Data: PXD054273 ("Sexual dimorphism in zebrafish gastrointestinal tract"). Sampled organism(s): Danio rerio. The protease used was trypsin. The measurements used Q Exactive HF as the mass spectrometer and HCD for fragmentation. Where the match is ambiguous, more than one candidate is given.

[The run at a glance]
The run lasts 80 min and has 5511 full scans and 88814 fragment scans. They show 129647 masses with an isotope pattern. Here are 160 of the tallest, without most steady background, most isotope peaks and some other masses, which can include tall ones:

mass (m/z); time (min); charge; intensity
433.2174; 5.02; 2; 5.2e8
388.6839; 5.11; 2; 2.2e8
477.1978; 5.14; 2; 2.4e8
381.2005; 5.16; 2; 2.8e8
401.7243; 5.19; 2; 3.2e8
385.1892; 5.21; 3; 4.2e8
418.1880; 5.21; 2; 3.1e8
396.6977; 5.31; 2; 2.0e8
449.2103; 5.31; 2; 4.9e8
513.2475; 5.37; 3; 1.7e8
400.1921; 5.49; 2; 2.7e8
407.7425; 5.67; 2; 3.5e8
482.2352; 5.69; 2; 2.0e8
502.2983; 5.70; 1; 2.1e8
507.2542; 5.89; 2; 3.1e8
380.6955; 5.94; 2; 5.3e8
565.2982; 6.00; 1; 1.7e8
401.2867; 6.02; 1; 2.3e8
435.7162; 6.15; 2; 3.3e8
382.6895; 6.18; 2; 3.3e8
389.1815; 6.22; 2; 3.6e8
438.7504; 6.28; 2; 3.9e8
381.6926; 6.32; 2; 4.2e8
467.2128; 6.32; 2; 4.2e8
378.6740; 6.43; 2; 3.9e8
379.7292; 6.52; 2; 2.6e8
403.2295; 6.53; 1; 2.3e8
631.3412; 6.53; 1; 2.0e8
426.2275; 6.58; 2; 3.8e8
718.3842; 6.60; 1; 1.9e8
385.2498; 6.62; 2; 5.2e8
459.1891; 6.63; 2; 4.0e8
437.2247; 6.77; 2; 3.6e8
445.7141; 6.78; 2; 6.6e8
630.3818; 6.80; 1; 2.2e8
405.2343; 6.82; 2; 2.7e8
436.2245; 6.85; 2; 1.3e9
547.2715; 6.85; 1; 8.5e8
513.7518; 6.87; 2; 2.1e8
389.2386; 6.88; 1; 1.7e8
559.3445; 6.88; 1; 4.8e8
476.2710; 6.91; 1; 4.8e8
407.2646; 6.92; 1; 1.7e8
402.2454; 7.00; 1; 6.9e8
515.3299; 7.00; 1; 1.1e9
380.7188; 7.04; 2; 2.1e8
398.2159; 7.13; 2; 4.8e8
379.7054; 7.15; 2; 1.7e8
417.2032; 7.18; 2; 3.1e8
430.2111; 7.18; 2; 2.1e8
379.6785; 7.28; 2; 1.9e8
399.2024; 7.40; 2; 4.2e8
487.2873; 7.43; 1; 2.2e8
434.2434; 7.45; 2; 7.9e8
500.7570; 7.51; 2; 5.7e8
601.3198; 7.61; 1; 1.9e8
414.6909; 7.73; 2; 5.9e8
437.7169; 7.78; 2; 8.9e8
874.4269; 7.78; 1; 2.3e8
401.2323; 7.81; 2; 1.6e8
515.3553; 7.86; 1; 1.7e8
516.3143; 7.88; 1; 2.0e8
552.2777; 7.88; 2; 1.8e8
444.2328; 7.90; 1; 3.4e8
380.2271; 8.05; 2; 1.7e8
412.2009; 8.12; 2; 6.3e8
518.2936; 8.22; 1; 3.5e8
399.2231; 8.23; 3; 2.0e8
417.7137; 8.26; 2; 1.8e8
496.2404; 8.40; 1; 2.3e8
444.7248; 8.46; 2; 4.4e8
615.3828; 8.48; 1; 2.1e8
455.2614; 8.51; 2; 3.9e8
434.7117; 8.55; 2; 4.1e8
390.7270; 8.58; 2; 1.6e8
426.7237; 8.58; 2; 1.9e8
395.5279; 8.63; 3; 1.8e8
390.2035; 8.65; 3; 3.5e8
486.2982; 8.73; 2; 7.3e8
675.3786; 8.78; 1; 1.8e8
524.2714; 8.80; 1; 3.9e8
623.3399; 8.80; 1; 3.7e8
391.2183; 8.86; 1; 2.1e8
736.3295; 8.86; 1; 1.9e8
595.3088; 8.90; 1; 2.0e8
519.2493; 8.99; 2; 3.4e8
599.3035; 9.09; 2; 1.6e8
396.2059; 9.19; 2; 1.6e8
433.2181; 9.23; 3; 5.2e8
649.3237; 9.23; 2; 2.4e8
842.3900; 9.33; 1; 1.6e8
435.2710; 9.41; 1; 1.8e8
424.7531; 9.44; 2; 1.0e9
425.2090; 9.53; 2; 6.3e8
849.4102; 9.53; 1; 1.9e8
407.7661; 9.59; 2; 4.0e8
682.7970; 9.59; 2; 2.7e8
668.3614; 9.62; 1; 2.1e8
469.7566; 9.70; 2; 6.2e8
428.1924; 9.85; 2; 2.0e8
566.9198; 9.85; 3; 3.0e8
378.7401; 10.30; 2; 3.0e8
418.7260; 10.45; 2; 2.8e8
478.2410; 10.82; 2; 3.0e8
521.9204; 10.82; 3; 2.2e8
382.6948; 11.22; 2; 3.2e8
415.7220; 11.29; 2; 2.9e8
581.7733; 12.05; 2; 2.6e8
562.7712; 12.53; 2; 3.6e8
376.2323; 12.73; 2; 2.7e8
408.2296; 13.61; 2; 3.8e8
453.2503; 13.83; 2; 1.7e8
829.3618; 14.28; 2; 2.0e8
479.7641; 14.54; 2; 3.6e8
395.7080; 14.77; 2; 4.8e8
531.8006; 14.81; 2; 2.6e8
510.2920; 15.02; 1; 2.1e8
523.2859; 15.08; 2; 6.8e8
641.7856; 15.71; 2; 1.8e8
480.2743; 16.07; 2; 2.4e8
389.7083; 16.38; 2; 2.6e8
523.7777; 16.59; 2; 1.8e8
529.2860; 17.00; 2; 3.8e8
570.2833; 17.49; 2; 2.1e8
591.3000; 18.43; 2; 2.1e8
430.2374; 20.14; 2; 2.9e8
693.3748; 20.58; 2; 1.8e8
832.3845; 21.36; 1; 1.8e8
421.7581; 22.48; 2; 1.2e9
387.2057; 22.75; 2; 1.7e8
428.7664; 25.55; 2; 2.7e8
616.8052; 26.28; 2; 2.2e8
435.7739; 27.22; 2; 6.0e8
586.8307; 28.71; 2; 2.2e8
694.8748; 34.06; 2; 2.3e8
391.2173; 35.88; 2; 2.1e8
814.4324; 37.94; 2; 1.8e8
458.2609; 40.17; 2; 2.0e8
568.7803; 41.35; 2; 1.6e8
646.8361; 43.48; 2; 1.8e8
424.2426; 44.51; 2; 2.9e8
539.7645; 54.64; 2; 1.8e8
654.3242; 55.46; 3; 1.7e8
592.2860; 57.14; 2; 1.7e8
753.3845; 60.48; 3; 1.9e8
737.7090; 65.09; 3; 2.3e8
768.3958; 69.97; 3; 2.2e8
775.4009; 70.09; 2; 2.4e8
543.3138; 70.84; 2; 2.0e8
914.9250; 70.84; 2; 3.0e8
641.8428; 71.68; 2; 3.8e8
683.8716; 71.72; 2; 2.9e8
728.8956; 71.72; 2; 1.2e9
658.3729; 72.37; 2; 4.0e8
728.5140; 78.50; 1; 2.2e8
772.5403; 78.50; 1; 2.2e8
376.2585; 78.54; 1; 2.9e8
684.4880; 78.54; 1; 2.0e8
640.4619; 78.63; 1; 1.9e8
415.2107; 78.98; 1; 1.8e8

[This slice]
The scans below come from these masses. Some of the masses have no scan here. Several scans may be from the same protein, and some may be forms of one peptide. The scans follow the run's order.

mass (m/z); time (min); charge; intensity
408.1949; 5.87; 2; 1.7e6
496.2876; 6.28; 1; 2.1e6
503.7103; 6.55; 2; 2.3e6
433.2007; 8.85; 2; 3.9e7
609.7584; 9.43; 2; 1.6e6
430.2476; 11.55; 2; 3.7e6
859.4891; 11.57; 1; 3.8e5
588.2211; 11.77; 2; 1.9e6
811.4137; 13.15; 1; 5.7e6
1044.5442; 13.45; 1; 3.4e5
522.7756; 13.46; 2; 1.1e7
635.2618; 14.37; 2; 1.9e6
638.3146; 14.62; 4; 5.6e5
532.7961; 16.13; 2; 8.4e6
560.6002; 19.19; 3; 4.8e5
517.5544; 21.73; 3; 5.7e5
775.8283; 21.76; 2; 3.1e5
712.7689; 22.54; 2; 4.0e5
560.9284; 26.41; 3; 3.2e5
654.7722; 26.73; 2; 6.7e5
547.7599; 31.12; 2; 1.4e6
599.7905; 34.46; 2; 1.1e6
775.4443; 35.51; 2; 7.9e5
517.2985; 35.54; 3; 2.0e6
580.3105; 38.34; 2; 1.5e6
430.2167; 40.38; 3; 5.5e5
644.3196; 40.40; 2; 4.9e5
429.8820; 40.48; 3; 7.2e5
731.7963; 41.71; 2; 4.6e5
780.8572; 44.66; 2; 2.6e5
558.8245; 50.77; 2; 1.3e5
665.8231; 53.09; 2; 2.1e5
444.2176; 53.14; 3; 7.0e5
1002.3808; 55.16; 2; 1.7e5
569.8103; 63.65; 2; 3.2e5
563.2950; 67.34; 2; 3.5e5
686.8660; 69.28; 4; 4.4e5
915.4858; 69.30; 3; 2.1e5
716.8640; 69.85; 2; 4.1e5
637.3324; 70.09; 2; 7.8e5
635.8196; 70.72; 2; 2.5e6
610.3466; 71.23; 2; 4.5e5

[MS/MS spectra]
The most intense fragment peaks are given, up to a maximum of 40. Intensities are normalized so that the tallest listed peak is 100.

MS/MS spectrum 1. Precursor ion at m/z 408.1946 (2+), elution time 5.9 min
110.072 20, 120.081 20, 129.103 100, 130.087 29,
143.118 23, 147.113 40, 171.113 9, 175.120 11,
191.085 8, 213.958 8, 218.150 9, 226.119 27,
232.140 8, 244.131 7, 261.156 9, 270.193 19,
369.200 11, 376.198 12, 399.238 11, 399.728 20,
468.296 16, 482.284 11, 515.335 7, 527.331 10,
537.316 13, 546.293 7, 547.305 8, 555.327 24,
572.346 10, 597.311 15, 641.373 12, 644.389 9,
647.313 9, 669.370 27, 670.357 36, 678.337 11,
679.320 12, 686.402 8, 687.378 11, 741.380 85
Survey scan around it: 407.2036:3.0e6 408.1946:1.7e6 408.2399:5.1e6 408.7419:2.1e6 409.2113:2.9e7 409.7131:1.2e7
Suggested sequence: M(ox)ADIHGR (confidence 0.90)
From: Low-density lipoprotein receptor-related protein 2 (lrp2b, A0A8M9Q8X3)
Labelled peaks:
immonium H 110.07
y5 597.31
precursor-CH4SO++ 376.20
y4 482.28
y3 369.20
y1 175.12
y2 232.14
a2 191.09

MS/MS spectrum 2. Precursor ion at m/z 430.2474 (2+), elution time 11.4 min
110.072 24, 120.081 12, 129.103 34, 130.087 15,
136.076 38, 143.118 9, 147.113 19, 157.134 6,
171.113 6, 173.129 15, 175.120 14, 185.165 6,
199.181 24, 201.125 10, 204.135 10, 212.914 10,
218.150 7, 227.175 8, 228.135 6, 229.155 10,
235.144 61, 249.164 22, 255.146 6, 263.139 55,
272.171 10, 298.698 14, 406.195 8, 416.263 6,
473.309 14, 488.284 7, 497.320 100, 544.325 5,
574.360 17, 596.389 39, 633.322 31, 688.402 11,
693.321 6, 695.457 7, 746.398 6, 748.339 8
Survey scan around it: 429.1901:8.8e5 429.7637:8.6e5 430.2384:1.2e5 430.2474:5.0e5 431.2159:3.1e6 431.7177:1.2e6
Suggested sequence: LLVQSDGK (confidence 0.99)
From: Low-density lipoprotein receptor-related protein 2 (lrp2b, A0A8M9Q8X3)
Labelled peaks:
y1-H2O 129.10
y6 633.32
a2 199.18
y1 147.11
y1-NH3 130.09
y2 204.14
b2 227.18
y4 406.20

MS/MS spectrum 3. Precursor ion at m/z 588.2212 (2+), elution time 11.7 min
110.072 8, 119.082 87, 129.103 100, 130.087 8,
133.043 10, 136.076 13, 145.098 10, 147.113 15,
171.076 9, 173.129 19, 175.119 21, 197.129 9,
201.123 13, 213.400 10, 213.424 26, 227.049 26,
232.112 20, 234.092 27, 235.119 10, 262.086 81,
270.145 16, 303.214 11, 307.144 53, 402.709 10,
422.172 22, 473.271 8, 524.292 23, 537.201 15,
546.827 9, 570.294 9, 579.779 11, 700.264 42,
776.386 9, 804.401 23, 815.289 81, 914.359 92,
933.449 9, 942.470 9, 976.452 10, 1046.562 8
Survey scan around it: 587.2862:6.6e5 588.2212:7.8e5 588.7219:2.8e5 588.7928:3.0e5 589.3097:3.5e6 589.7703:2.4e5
Suggested sequence: TC(cam)VDYDDC(cam)K (confidence 0.99)
From: Low-density lipoprotein receptor-related protein 2 (lrp2b, A0A8M9Q8X3)
Labelled peaks:
y1-H2O 129.10
y7 914.36
b2 262.09
y6 815.29
y2 307.14
y5 700.26
a2 234.09
y3 422.17
y4 537.20
y1 147.11
immonium Y 136.08
immonium C(cam) 133.04
y1-NH3 130.09

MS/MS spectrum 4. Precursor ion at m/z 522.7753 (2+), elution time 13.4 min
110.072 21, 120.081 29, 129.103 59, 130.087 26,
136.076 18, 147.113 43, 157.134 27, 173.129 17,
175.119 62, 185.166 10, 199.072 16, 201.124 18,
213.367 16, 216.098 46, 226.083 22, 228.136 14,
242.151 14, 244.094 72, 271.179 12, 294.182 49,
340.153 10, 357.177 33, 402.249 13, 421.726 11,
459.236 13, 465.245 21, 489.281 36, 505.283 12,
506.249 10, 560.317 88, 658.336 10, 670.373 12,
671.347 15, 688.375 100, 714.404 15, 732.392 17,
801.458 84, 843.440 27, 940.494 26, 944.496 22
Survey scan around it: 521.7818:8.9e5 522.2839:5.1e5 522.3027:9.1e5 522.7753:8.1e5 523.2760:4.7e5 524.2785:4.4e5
Suggested sequence: NELQASAGVR (confidence 0.99)
From: Uncharacterized protein col6a3 isoform X1 (col6a3, A0AC58GGD6)
Labelled peaks:
y7 688.38
y6 560.32
y8 801.46
b2 244.09
y1 175.12
a2 216.10
y5 489.28
b3 357.18
b2-H2O 226.08
y7-NH3 671.35
int(AGV) 228.14
int(LQ) 242.15
y4 402.25
b3-NH3 340.15

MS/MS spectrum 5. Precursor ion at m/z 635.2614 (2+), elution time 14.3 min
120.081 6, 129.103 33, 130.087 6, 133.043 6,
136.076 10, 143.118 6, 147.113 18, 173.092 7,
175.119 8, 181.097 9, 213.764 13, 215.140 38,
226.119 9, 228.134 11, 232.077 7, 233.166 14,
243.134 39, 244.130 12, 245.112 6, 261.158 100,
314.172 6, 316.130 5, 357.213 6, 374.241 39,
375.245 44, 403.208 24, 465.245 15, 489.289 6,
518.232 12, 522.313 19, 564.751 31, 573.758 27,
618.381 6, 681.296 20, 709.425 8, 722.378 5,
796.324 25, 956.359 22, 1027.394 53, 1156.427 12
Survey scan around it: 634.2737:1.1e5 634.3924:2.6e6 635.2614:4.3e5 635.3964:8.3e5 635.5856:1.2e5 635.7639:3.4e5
Suggested sequence: IEAC(cam)DYDGGNR (confidence 0.99)
From: Low-density lipoprotein receptor-related protein 2 (lrp2b, A0A8M9Q8X3)
Labelled peaks:
y9 1027.39
b2 243.13
a2 215.14
y7 796.32
y4 403.21
y8 956.36
y6 681.30
y10 1156.43
y5 518.23
immonium Y 136.08
y1 175.12
b3 314.17
immonium C(cam) 133.04

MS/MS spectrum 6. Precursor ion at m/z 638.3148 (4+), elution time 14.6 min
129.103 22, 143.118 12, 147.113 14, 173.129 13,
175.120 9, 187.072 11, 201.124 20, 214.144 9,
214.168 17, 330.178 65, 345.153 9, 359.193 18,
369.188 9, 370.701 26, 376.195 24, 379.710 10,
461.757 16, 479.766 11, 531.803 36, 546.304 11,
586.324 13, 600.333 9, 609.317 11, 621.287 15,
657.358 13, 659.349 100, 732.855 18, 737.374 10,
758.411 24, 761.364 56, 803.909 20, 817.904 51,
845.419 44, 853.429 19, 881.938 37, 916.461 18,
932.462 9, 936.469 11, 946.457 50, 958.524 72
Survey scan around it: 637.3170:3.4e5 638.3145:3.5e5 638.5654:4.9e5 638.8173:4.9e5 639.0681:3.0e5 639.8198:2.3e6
Suggested sequence: RGPP(ox)GQAGAAGRP(ox)GSDGLAGEP(ox)GIGGSR (confidence 0.35)
From: Uncharacterized protein col6a3 isoform X1 (col6a3, A0AC58GGD6), if the peptide is right
Labelled peaks:
y7 659.35
y7++ 330.18
b17++ 761.36
b18++ 817.90
b21++ 946.46
y9 845.42
b20++ 881.94
y4 376.20
b19++ 853.43
y10 916.46
b16++ 732.86
b6 609.32
y6 546.30
b11 936.47
int(GE) 187.07
b8 737.37
b8++ 369.19
y1 175.12

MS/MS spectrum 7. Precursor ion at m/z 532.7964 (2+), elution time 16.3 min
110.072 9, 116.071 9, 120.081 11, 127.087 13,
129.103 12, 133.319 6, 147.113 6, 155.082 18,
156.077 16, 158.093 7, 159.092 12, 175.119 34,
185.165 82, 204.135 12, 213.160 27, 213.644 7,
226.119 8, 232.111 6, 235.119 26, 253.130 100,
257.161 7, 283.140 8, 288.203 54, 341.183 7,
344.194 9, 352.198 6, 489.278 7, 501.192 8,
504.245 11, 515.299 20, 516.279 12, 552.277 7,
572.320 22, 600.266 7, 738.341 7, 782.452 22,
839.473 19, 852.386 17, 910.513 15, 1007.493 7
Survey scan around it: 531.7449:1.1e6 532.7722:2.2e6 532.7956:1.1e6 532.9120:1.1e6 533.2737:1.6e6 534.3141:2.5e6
Suggested sequence: GPAGPIGAP(ox)GVR (confidence 0.70)
From: Uncharacterized protein col6a3 isoform X1 (col6a3, A0AC58GGD6), if the peptide is right
Labelled peaks:
y1 175.12
y8 782.45
y6 572.32
y5 515.30
y9 839.47
b2 155.08
y10 910.51
a2 127.09
b4 283.14
b3 226.12
y1-NH3 158.09
int(AP(ox)GV) 341.18
y2-NH3 257.16

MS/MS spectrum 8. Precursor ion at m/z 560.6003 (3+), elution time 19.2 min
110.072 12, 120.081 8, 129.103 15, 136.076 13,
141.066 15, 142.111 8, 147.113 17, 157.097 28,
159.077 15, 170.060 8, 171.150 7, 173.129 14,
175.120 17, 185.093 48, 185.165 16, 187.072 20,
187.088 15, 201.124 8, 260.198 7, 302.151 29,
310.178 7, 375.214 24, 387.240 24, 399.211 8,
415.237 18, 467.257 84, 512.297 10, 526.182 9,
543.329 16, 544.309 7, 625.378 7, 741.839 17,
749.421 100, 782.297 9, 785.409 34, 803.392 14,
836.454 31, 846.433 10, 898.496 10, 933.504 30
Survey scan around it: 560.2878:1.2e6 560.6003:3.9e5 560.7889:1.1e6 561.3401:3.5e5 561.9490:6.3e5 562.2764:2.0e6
Suggested sequence: HNGGC(cam)QQIC(cam)LLSHR (confidence 0.90)
From: Low-density lipoprotein receptor-related protein 2 (lrp2b, A0A8M9Q8X3)
Labelled peaks:
y6 785.41
y1 175.12
immonium H 110.07
y7 898.50
y4 512.30
b7 782.30
b5 526.18
y3 399.21
y5 625.38

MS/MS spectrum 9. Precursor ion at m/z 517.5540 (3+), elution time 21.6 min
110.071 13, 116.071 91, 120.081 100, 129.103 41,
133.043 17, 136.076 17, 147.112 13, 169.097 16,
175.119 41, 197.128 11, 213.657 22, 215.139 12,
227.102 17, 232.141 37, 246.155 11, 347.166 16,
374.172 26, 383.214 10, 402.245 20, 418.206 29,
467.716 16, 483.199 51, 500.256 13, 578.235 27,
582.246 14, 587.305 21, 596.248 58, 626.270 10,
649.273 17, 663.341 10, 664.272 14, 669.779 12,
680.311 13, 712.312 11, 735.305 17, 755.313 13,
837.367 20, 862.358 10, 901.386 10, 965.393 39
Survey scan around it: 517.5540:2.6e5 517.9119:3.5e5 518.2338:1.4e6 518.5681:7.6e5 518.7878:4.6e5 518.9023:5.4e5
Suggested sequence: TC(cam)HLNEFAC(cam)AN(deam)GR (confidence 0.99)
From: Low-density lipoprotein receptor-related protein 2 (lrp2b, A0A8M9Q8X3)
Labelled peaks:
immonium F 120.08
y1 175.12
y2 232.14
y4 418.21
y5 578.24
y6 649.27
immonium C(cam) 133.04
y3 347.17
immonium H 110.07
b6 755.31
b5 626.27

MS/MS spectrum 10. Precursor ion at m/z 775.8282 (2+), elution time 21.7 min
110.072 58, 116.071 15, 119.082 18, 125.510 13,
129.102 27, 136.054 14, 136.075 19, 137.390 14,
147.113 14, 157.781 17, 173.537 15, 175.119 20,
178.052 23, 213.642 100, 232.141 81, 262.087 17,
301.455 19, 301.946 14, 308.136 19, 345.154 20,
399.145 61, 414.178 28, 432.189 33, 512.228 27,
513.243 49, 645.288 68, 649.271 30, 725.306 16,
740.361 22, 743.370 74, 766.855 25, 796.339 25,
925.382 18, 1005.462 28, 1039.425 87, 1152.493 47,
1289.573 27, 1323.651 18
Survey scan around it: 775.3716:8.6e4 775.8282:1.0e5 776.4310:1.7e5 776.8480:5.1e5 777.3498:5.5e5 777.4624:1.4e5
Same neutral mass as scan 9, at another charge and at about the same time. Recurring here: that scan's y1, y2 and y6.
Suggested sequence: TC(cam)HLNEFAC(cam)AN(deam)GR (confidence 0.98)
From: Low-density lipoprotein receptor-related protein 2 (lrp2b, A0A8M9Q8X3)
Labelled peaks:
y9 1039.43
y2 232.14
y11++ 645.29
b3 399.15
immonium H 110.07
y6 649.27
b4 512.23
y11 1289.57
y7 796.34
y1 175.12
y8 925.38
b2 262.09
y12++ 725.31

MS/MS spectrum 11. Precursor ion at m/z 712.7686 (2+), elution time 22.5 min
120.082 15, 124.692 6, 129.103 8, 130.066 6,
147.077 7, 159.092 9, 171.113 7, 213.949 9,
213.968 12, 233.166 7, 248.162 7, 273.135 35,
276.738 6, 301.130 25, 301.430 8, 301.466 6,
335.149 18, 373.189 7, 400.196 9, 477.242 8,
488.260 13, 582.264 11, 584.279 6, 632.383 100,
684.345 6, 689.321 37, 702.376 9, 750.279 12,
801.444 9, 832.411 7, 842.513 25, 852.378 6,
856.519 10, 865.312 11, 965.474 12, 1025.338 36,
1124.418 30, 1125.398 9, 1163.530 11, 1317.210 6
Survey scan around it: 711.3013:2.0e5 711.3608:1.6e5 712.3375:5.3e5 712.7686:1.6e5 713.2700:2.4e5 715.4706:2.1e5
Suggested sequence: NWVC(cam)DGENDC(cam)R (confidence 0.99)
From: Low-density lipoprotein receptor-related protein 2 (lrp2b, A0A8M9Q8X3)
Labelled peaks:
y8 1025.34
a2 273.14
y9 1124.42
b2 301.13
y2 335.15
y6 750.28
y7 865.31
b3 400.20
immonium W 159.09
Probably co-isolated: DSEGALYPDGTSGR, 2+, precursor 712.82. Ions: y5 477.24, y7 689.32, y8 852.38, y9 965.47

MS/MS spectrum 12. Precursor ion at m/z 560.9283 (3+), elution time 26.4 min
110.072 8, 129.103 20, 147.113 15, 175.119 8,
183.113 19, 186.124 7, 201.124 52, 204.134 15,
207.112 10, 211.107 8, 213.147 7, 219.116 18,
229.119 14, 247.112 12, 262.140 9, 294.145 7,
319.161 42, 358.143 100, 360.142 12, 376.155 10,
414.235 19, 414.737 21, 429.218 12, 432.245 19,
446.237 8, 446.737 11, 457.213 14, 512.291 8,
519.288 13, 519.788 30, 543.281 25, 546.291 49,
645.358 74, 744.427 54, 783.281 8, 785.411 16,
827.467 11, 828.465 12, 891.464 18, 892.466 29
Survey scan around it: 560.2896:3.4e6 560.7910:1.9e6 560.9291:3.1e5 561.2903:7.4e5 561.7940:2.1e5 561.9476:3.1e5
Against scan 8, this peptide measures about 0.98 Da heavier. Recurring here: scan 8's y1, y4 and y6. Shifted by that mass: scan 8's b7 to 783.28.
Suggested sequence: HN(deam)GGC(cam)QQIC(cam)LLSHR (confidence 0.55)
From: Low-density lipoprotein receptor-related protein 2 (lrp2b, A0A8M9Q8X3), if the peptide is right
Labelled peaks:
y6 785.41
b7 783.28
y1 175.12
y4 512.29
immonium H 110.07

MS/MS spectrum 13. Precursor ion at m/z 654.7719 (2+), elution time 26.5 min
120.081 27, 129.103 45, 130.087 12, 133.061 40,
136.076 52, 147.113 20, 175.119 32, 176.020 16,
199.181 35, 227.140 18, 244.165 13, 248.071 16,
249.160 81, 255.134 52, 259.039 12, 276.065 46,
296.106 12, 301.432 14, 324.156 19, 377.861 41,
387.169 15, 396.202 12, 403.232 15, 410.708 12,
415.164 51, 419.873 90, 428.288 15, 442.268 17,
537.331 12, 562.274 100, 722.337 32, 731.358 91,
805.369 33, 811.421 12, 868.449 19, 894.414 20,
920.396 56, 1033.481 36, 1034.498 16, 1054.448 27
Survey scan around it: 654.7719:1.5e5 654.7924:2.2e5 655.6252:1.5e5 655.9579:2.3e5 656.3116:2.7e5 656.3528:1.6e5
Suggested sequence: DC(cam)LDGSDELER (confidence 0.90)
From: Low-density lipoprotein receptor-related protein 2 (lrp2b, A0A8M9Q8X3)
Labelled peaks:
y8 920.40
b2 276.07
y9 1033.48
y7 805.37
y1 175.12
a2 248.07

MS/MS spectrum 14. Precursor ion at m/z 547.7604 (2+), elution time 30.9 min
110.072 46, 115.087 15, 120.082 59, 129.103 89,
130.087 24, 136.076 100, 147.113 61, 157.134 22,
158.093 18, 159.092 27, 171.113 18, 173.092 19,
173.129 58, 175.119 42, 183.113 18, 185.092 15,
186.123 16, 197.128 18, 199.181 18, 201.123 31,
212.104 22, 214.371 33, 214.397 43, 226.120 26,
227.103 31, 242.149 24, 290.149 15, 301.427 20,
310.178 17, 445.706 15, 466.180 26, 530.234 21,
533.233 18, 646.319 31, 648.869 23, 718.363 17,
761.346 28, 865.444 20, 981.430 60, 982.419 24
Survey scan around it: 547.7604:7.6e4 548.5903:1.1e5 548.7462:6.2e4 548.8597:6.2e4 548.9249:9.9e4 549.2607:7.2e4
Suggested sequence: LGYDLQDDR (confidence 0.99)
From: Low-density lipoprotein receptor-related protein 2 (lrp2b, A0A8M9Q8X3)
Labelled peaks:
immonium Y 136.08
y8 981.43
y1 175.12
y5 646.32
y6 761.35
y4 533.23
b2 171.11
y1-NH3 158.09
y2 290.15

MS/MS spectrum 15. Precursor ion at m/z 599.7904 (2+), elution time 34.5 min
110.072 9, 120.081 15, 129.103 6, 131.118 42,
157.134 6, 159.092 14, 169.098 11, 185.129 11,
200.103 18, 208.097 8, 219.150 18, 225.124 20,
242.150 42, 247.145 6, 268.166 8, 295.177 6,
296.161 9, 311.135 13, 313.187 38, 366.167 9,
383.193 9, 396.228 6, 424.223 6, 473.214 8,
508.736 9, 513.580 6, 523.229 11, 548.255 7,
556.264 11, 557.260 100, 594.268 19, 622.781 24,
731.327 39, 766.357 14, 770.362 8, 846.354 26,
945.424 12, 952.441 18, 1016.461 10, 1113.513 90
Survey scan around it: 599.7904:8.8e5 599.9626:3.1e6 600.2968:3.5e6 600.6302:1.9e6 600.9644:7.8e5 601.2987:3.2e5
Suggested sequence: VFWTDTSSQK (confidence 0.60)
From: Low-density lipoprotein receptor-related protein 2 (lrp2b, A0A8M9Q8X3), if the peptide is right
Labelled peaks:
y8 952.44
a2 219.15
immonium F 120.08
immonium W 159.09
y7 766.36
b2 247.15
y1-H2O 129.10
Probably co-isolated: LQQALMPAVDHATC(cam)SR, 3+, precursor 599.96. Ions: b2 242.15, y4 523.23, y5 594.27, y6 731.33, y7 846.35, y8 945.42, y9 1016.46, y10 1113.51

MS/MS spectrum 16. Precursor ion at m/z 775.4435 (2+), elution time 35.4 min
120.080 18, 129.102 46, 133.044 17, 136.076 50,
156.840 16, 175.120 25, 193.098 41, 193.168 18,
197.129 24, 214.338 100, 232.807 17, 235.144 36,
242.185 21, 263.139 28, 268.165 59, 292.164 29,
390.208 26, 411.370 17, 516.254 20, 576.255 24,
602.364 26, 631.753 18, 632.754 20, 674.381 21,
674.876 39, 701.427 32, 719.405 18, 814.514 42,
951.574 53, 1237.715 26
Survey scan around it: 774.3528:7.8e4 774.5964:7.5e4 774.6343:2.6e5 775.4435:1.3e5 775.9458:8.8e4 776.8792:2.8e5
Suggested sequence: LAQASQHLVVLTGGR (confidence 0.99)
From: Uncharacterized protein col6a3 isoform X1 (col6a3, A0AC58GGD6)
Labelled peaks:
y9 951.57
y8 814.51
y13-NH3++ 674.88
y7 701.43
y6 602.36
y12 1237.72
y4 390.21
y1 175.12
y13-H2O++ 674.38

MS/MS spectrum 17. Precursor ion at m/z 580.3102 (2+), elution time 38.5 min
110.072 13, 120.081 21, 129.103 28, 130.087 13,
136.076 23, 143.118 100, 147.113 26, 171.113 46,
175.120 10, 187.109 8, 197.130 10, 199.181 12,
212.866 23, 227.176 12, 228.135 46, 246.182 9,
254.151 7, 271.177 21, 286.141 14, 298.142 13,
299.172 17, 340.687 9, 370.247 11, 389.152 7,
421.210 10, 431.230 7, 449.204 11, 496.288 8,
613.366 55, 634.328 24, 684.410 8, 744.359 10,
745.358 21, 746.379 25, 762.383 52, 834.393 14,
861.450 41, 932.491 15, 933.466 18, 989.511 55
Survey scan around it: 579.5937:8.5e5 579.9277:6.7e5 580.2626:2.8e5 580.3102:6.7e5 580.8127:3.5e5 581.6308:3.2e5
Suggested sequence: GLGAVQC(cam)DLVK (confidence 0.99)
From: Uncharacterized protein col6a3 isoform X1 (col6a3, A0AC58GGD6)
Labelled peaks:
a2 143.12
y9 989.51
y6 762.38
b2 171.11
b3 228.14
y7 861.45
y1-H2O 129.10
y1 147.11
y5 634.33
a4 271.18
y6-NH3 745.36
b4 299.17
y8 932.49
y1-NH3 130.09
y2 246.18
int(C(cam)DL) 389.15
y7++ 431.23

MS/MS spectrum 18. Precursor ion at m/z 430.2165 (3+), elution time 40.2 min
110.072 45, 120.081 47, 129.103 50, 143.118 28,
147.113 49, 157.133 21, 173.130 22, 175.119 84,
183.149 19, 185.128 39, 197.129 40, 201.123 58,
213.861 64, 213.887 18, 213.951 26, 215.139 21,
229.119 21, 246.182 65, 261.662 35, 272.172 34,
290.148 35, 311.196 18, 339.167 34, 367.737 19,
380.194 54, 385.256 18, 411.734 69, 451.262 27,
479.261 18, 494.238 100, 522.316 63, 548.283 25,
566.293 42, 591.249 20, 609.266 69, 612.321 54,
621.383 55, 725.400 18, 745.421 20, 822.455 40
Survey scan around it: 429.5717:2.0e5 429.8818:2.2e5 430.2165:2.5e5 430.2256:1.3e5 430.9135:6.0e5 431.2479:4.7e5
Suggested sequence: IEHVSIDGFDR isolated at M+1 (confidence 0.99)
From: Low-density lipoprotein receptor-related protein 2 (lrp2b, A0A8M9Q8X3)
Labelled peaks:
y4 494.24
y1 175.12
y5 609.27
b3 380.19
immonium F 120.08
immonium H 110.07
b5 566.29
y2 290.15
b5-H2O 548.28
a2 215.14
y5-H2O 591.25
b4 479.26

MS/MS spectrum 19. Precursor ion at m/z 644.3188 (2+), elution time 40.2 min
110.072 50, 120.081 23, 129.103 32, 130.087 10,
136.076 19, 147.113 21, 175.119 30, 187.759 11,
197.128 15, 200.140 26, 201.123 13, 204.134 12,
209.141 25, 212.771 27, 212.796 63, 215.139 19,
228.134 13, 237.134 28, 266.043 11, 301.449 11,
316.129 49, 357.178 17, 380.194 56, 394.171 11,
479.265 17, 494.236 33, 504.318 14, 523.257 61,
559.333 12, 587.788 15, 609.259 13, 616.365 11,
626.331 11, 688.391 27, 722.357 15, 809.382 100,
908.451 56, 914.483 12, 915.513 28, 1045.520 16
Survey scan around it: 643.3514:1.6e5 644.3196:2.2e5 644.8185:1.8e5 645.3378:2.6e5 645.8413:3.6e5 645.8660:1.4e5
Suggested sequence: IEHVSIDGFDR (confidence 0.99)
From: Low-density lipoprotein receptor-related protein 2 (lrp2b, A0A8M9Q8X3)
Labelled peaks:
y7 809.38
y9++ 523.26
b3 380.19
y8 908.45
immonium H 110.07
y4 494.24
y1 175.12
int(HV) 237.13
int(HV-CO) 209.14
immonium F 120.08
a2 215.14
b4 479.27
y9 1045.52
y10++ 587.79
y6 722.36
int(SI) 201.12
y5 609.26

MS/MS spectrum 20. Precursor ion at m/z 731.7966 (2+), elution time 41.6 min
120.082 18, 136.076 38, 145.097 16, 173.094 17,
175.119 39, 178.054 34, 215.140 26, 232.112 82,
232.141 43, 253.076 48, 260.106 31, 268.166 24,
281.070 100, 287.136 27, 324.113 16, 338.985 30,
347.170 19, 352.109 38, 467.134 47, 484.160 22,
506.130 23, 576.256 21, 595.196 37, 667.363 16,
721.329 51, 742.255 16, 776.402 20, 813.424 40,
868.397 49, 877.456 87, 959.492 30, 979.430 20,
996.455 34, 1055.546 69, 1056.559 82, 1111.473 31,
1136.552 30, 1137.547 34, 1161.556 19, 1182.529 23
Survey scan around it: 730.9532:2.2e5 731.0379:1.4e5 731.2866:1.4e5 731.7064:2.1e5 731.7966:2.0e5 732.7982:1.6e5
Suggested sequence: C(pyrocam)HADQFTC(cam)LDGR (confidence 0.75)
From: Low-density lipoprotein receptor-related protein 2 (lrp2b, A0A8M9Q8X3), if the peptide is right
Labelled peaks:
b2 281.07
y6 721.33
y7 868.40
a2 253.08
b4 467.13
y2 232.14
y1 175.12
b3 352.11
b5 595.20
y8 996.46
y9 1111.47
y10 1182.53
y8-NH3 979.43
y3 347.17
immonium F 120.08
b6 742.26
a3 324.11

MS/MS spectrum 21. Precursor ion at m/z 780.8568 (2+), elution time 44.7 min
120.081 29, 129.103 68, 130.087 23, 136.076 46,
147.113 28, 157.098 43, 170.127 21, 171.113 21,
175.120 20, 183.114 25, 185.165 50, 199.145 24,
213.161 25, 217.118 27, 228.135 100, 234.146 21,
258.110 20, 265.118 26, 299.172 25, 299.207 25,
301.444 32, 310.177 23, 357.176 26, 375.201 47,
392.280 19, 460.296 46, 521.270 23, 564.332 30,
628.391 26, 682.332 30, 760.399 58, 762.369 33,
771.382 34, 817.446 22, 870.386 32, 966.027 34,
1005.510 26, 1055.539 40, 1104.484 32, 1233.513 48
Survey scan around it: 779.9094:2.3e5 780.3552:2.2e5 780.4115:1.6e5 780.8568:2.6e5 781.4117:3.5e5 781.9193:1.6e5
Suggested sequence: VGAVESM(ox)AYDWTSK isolated at M+1 (confidence 0.99)
From: Low-density lipoprotein receptor-related protein 2 (lrp2b, A0A8M9Q8X3)
Labelled peaks:
b3 228.14
a2 129.10
y10 1233.51
immonium Y 136.08
b2 157.10
y9 1104.48
y1 147.11
y2-NH3 217.12
int(GAVE) 357.18
y4 521.27
y1-NH3 130.09
y2 234.15

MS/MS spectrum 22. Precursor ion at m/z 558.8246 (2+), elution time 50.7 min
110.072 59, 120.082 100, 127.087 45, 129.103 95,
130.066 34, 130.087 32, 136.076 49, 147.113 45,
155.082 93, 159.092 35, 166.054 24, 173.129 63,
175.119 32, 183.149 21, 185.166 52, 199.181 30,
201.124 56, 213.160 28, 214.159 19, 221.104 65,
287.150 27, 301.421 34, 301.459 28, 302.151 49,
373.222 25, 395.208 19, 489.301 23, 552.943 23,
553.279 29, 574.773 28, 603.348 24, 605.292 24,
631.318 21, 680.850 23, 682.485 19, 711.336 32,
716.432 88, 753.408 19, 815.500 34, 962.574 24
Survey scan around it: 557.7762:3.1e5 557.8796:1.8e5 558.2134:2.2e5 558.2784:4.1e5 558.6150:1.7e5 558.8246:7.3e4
Suggested sequence: GPFVLNGATIK (confidence 0.99)
From: Uncharacterized protein col6a3 isoform X1 (col6a3, A0AC58GGD6)
Labelled peaks:
immonium F 120.08
y1-H2O 129.10
b2 155.08
y7 716.43
b3 302.15
a2 127.09
y1 147.11
y8 815.50
y1-NH3 130.09
y9 962.57
y6 603.35
y5 489.30

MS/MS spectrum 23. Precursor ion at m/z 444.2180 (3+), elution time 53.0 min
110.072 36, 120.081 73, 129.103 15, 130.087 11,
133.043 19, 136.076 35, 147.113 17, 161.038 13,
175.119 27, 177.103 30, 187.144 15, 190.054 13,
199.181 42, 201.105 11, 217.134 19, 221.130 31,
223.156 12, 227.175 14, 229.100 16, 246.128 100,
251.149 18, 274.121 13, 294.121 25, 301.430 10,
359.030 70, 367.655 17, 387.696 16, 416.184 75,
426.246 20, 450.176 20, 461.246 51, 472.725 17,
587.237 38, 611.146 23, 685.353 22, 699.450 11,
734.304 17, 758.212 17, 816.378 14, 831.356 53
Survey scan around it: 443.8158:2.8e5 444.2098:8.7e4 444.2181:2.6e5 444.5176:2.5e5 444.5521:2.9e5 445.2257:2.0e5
Suggested sequence: C(cam)ILLPFHC(cam)DR (confidence 0.99)
From: Low-density lipoprotein receptor-related protein 2 (lrp2b, A0A8M9Q8X3)
Labelled peaks:
a2 246.13
y6++ 416.18
immonium F 120.08
y6 831.36
int(IL-CO) 199.18
y4 587.24
immonium H 110.07
y1 175.12
y4++ 294.12
y3 450.18
a1 133.04
y7++ 472.73
y5 734.30
y5++ 367.66
int(IL) 227.18
b2 274.12

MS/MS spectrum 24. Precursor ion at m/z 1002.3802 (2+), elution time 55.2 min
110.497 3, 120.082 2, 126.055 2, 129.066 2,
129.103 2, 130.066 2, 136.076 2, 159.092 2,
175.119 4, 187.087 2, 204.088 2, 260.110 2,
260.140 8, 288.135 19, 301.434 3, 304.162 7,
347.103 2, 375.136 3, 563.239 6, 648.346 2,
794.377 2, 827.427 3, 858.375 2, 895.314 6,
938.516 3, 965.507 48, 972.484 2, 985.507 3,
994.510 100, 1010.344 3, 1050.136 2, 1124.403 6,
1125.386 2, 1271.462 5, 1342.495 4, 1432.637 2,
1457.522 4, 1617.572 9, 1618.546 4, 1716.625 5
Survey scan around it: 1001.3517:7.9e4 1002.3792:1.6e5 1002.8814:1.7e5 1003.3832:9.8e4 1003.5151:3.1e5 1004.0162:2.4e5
Suggested sequence: TWVC(cam)DAFNDC(cam)GDGSDER (confidence 0.99)
From: Low-density lipoprotein receptor-related protein 2 (lrp2b, A0A8M9Q8X3)
Labelled peaks:
b2 288.14
y14 1617.57
a2 260.14
y2 304.16
y10 1124.40
y8 895.31
y5 563.24
y11 1271.46
y15 1716.63
y12 1342.50
y1 175.12
y13 1457.52
y9 1010.34
int(VC(cam)D) 375.14
int(C(cam)DA) 347.10
immonium F 120.08
immonium W 159.09

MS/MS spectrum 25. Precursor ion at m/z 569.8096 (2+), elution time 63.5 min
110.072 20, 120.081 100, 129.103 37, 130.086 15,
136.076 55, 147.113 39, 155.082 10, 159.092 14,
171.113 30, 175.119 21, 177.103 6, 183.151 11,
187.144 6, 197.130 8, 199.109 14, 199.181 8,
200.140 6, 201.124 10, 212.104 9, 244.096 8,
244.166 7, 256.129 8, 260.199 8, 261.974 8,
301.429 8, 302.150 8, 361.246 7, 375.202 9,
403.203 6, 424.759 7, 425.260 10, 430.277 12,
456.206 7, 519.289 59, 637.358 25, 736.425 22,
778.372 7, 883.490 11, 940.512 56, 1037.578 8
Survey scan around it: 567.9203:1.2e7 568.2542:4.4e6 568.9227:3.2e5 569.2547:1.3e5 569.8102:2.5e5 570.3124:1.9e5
Suggested sequence: TPGFVFETIK (confidence 0.99)
From: Neurobeachin-like protein 2 (nbeal2, E7FAW3)
Labelled peaks:
immonium F 120.08
y9++ 519.29
y8 940.51
y1 147.11
y1-H2O 129.10
a2 171.11
y5 637.36
y6 736.43
y1-NH3 130.09
b2 199.11
y7 883.49
int(PG) 155.08
a4 375.20
y9 1037.58
y2 260.20
int(PGF) 302.15
b3 256.13
y3 361.25
b7 778.37
b4 403.20

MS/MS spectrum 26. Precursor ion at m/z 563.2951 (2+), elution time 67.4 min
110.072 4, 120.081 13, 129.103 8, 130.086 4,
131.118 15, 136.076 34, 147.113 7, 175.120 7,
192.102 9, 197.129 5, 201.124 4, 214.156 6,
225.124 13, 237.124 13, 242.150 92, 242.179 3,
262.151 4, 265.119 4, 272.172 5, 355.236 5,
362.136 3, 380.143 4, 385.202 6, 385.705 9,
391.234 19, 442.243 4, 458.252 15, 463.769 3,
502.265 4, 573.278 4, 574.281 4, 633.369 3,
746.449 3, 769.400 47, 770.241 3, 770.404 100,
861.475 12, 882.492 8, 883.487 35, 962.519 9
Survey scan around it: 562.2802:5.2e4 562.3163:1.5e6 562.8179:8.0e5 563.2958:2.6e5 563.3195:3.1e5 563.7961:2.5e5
Suggested sequence: YTDLLEPFK (confidence 0.99)
From: Uncharacterized protein col6a3 isoform X1 (col6a3, A0AC58GGD6)
Labelled peaks:
immonium Y 136.08
y3 391.23
immonium F 120.08
a2 237.12
y7 861.48
y8 962.52
y1-H2O 129.10
y1 147.11
y4-H2O 502.27
b3 380.14
y1-NH3 130.09
b2 265.12
y5 633.37
y6 746.45
b3-H2O 362.14
Probably co-isolated: IQIPVDWPR, 2+, precursor 562.32. Ions: y1 175.12, b2 242.15, y2 272.17, b3 355.24, y3 458.25, y4 573.28, y6 769.40, y7 882.49

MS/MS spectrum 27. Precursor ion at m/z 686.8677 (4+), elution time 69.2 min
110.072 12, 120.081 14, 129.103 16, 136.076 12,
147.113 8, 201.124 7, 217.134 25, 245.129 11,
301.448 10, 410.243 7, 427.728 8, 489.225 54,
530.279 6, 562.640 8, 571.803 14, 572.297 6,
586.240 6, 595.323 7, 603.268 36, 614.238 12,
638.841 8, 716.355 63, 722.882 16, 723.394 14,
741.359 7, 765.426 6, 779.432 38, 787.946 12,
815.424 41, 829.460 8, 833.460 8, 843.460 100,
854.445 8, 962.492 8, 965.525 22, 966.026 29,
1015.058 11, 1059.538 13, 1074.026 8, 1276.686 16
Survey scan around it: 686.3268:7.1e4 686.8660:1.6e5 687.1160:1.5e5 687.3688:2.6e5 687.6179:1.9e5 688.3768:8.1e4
Suggested sequence: STNRPGQIVVSHPALQPFVINPC(cam)GR (confidence 0.90)
From: Low-density lipoprotein receptor-related protein 2 (lrp2b, A0A8M9Q8X3)
Labelled peaks:
b16++ 843.46
y6 716.36
y4 489.23
y7 815.42
b15++ 779.43
y5 603.27
b18++ isotope 966.03
int(PF-CO) 217.13
b18++ 965.53
b12 1276.69
b14++ 722.88
immonium F 120.08
y9 1059.54
immonium H 110.07
b19++ 1015.06
int(PF) 245.13
b8 854.45
y8 962.49
b8++ 427.73
b16+++ 562.64
b12++ 638.84
b7 741.36
int(PALQ) 410.24
y9++ 530.28
y5-NH3 586.24

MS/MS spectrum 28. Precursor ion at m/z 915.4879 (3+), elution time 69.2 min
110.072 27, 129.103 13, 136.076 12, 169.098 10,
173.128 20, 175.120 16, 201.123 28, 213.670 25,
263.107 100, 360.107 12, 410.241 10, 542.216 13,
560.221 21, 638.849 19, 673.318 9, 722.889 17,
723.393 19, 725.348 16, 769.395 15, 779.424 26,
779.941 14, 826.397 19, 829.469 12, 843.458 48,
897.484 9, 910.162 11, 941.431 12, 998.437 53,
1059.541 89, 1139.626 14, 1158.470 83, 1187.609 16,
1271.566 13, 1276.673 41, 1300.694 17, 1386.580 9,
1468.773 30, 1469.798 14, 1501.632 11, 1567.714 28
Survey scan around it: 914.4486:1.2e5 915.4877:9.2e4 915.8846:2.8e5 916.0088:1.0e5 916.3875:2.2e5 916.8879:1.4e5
Same neutral mass as scan 27, at another charge and at about the same time. Shared peaks include scan 27's b12, b12++, b14++, b15++, b16++ and y9.
Suggested sequence: STNRPGQIVVSHPALQPFVINPC(cam)GR (confidence 0.90)
From: Low-density lipoprotein receptor-related protein 2 (lrp2b, A0A8M9Q8X3)
Labelled peaks:
y9 1059.54
b16++ 843.46
b12 1276.67
y13 1468.77
immonium H 110.07
b15++ 779.42
b12++ 638.85
b14++ isotope 723.39
y11 1300.69
b14++ 722.89
y1 175.12
y10 1187.61
b11 1139.63
int(PALQ) 410.24
Probably co-isolated: SLEDDIC(cam)GDTSGMFQR, 2+, precursor 915.89. Ions: b2 201.12, b5 560.22, y9 998.44, y10 1158.47, y12 1386.58

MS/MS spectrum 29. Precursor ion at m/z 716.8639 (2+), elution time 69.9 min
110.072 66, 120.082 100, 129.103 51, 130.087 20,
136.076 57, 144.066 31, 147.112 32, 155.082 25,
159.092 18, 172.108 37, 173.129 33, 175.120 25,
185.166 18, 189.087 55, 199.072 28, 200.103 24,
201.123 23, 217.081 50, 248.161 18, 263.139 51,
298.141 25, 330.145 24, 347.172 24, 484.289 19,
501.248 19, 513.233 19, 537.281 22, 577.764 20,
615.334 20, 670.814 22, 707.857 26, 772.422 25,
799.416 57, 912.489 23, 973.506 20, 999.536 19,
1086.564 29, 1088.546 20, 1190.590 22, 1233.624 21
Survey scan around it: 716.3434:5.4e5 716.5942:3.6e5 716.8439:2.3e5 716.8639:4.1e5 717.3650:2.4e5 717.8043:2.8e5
Suggested sequence: QAFSSIGQITHPF (confidence 0.99)
From: Low-density lipoprotein receptor-related protein 2 (lrp2b, A0A8M9Q8X3)
Labelled peaks:
immonium F 120.08
immonium H 110.07
y7 799.42
y2 263.14
a2 172.11
int(SI-CO) 173.13
y10 1086.56
precursor-H2O++ 707.86
b2 200.10
b3-NH3 330.15
b3 347.17
y8 912.49
int(SI) 201.12
y11 1233.62
y9 999.54
y4 501.25

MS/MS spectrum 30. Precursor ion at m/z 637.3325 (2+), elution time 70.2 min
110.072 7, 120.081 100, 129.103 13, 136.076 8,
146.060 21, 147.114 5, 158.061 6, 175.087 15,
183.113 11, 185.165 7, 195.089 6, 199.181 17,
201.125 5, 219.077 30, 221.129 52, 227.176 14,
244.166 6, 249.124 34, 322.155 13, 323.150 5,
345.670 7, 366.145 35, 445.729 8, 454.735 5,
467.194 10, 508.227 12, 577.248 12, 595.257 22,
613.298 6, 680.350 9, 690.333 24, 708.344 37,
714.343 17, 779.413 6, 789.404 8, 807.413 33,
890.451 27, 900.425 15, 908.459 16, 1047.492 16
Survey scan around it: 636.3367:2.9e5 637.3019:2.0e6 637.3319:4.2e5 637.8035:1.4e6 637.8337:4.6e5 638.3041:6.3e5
Suggested sequence: ILFWTSSTYR (confidence 0.90)
From: Low-density lipoprotein receptor-related protein 2 (lrp2b, A0A8M9Q8X3)
Labelled peaks:
immonium F 120.08
y6 714.34
a2 199.18
y8 1047.49
y7 900.43
b2 227.18
immonium Y 136.08
y5 613.30

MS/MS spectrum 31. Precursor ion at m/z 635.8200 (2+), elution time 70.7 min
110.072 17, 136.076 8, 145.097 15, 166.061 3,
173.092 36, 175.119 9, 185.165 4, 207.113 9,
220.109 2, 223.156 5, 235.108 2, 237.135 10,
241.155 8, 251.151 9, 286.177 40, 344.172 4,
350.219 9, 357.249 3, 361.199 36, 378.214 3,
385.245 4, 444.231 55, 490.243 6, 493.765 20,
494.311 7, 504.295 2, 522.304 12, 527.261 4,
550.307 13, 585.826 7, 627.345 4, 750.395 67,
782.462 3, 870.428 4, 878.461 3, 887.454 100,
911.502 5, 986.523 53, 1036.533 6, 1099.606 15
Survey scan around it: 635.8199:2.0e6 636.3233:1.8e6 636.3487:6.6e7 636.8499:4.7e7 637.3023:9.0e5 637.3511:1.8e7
Suggested sequence: AYSADLQDLFK (confidence 0.60)
From: Low-density lipoprotein receptor-related protein 2 (lrp2b, A0A8M9Q8X3), if the peptide is right
Labelled peaks:
a2 207.11
immonium Y 136.08
y9 1036.53
y7 878.46
b2 235.11
Probably co-isolated: TAIVHLFEWR, 2+, precursor 636.35. Ions: b2 173.09, y1 175.12, b3 286.18, y2 361.20, b4 385.25, y3 490.24, b5 522.30, y5 750.40, y6 887.45, b8 911.50, y7 986.52, y8 1099.61

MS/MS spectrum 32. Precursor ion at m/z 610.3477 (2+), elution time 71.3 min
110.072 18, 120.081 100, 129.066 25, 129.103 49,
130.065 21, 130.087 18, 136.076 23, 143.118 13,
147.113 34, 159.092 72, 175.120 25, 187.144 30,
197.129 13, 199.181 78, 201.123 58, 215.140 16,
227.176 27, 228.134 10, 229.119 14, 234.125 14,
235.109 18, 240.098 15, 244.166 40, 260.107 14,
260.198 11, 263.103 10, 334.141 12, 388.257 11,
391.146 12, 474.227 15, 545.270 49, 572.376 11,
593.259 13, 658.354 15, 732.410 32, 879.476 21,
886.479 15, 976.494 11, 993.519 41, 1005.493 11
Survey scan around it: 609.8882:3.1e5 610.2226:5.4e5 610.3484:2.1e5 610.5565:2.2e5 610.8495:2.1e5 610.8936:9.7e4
Suggested sequence: LLNFC(cam)LAQLK (confidence 0.99)
From: Neurobeachin-like protein 2 (nbeal2, E7FAW3)
Labelled peaks:
immonium F 120.08
a2 199.18
y1-H2O 129.10
y8 993.52
y1 147.11
y6 732.41
b2 227.18
y7 879.48
y1-NH3 130.09
y8-NH3 976.49
y2 260.20
y5 572.38
y3 388.26

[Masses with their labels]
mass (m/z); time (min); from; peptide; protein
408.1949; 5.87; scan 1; M(ox)ADIHGR; lrp2b
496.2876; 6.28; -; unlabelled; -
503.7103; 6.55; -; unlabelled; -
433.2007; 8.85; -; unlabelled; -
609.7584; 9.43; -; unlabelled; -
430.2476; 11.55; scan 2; LLVQSDGK; lrp2b
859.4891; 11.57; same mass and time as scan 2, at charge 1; LLVQSDGK; lrp2b
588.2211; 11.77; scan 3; TC(cam)VDYDDC(cam)K; lrp2b
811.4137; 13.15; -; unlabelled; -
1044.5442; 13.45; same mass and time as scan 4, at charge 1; NELQASAGVR; col6a3
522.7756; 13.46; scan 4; NELQASAGVR; col6a3
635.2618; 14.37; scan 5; IEAC(cam)DYDGGNR; lrp2b
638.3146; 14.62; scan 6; RGPP(ox)GQAGAAGRP(ox)GSDGLAGEP(ox)GIGGSR (only a guess); col6a3, if the peptide is right
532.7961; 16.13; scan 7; GPAGPIGAP(ox)GVR (uncertain); col6a3, if the peptide is right
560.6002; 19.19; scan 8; HNGGC(cam)QQIC(cam)LLSHR; lrp2b
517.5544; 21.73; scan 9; TC(cam)HLNEFAC(cam)AN(deam)GR; lrp2b
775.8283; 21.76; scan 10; TC(cam)HLNEFAC(cam)AN(deam)GR; lrp2b
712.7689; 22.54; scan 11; NWVC(cam)DGENDC(cam)R; lrp2b
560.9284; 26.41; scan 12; HN(deam)GGC(cam)QQIC(cam)LLSHR (uncertain); lrp2b, if the peptide is right
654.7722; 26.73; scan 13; DC(cam)LDGSDELER; lrp2b
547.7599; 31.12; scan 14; LGYDLQDDR; lrp2b
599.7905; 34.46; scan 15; VFWTDTSSQK (uncertain); lrp2b, if the peptide is right
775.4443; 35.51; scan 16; LAQASQHLVVLTGGR; col6a3
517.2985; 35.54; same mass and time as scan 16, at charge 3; LAQASQHLVVLTGGR; col6a3
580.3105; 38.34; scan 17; GLGAVQC(cam)DLVK; col6a3
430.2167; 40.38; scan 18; IEHVSIDGFDR isolated at M+1; lrp2b
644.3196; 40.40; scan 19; IEHVSIDGFDR; lrp2b
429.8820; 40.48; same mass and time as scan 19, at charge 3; IEHVSIDGFDR; lrp2b
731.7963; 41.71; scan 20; C(pyrocam)HADQFTC(cam)LDGR (uncertain); lrp2b, if the peptide is right
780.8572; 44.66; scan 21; VGAVESM(ox)AYDWTSK isolated at M+1; lrp2b
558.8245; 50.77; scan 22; GPFVLNGATIK; col6a3
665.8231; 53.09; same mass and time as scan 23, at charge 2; C(cam)ILLPFHC(cam)DR; lrp2b
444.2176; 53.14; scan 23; C(cam)ILLPFHC(cam)DR; lrp2b
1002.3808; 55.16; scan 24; TWVC(cam)DAFNDC(cam)GDGSDER; lrp2b
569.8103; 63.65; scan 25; TPGFVFETIK; nbeal2
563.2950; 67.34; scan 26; YTDLLEPFK; col6a3
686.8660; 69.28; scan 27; STNRPGQIVVSHPALQPFVINPC(cam)GR; lrp2b
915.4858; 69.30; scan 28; STNRPGQIVVSHPALQPFVINPC(cam)GR; lrp2b
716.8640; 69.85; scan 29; QAFSSIGQITHPF; lrp2b
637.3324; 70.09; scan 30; ILFWTSSTYR; lrp2b
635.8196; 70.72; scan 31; AYSADLQDLFK (uncertain); lrp2b, if the peptide is right
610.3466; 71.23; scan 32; LLNFC(cam)LAQLK; nbeal2

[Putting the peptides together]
- Scans 1, 2, 3, 5, 8, 9, 10, 11, 13, 14, 18, 19, 21, 23, 24, 27, 28, 29 and 30: 16 peptides of Low-density lipoprotein receptor-related protein 2 (lrp2b, A0A8M9Q8X3). These scans cover residues 338-346, 399-405, 409-416, 484-494, 634-672, 686-694, 778-801, 889-912, 1119-1135, 1282-1292, 2717-2727 and 2985-3007 of its 4602 residues. Scans 12, 15, 20 and 31 may belong here too.
- Scans 4, 16, 17, 22 and 26: 5 peptides of Uncharacterized protein col6a3 isoform X1 (col6a3, A0AC58GGD6). These scans cover residues 12100-12124, 12479-12487, 12493-12503 and 12943-12953 of its 13818 residues. Scans 6 and 7 may belong here too.
- Scans 25 and 32: 2 peptides of Neurobeachin-like protein 2 (nbeal2, E7FAW3). These scans cover residues 111-130 of its 2801 residues.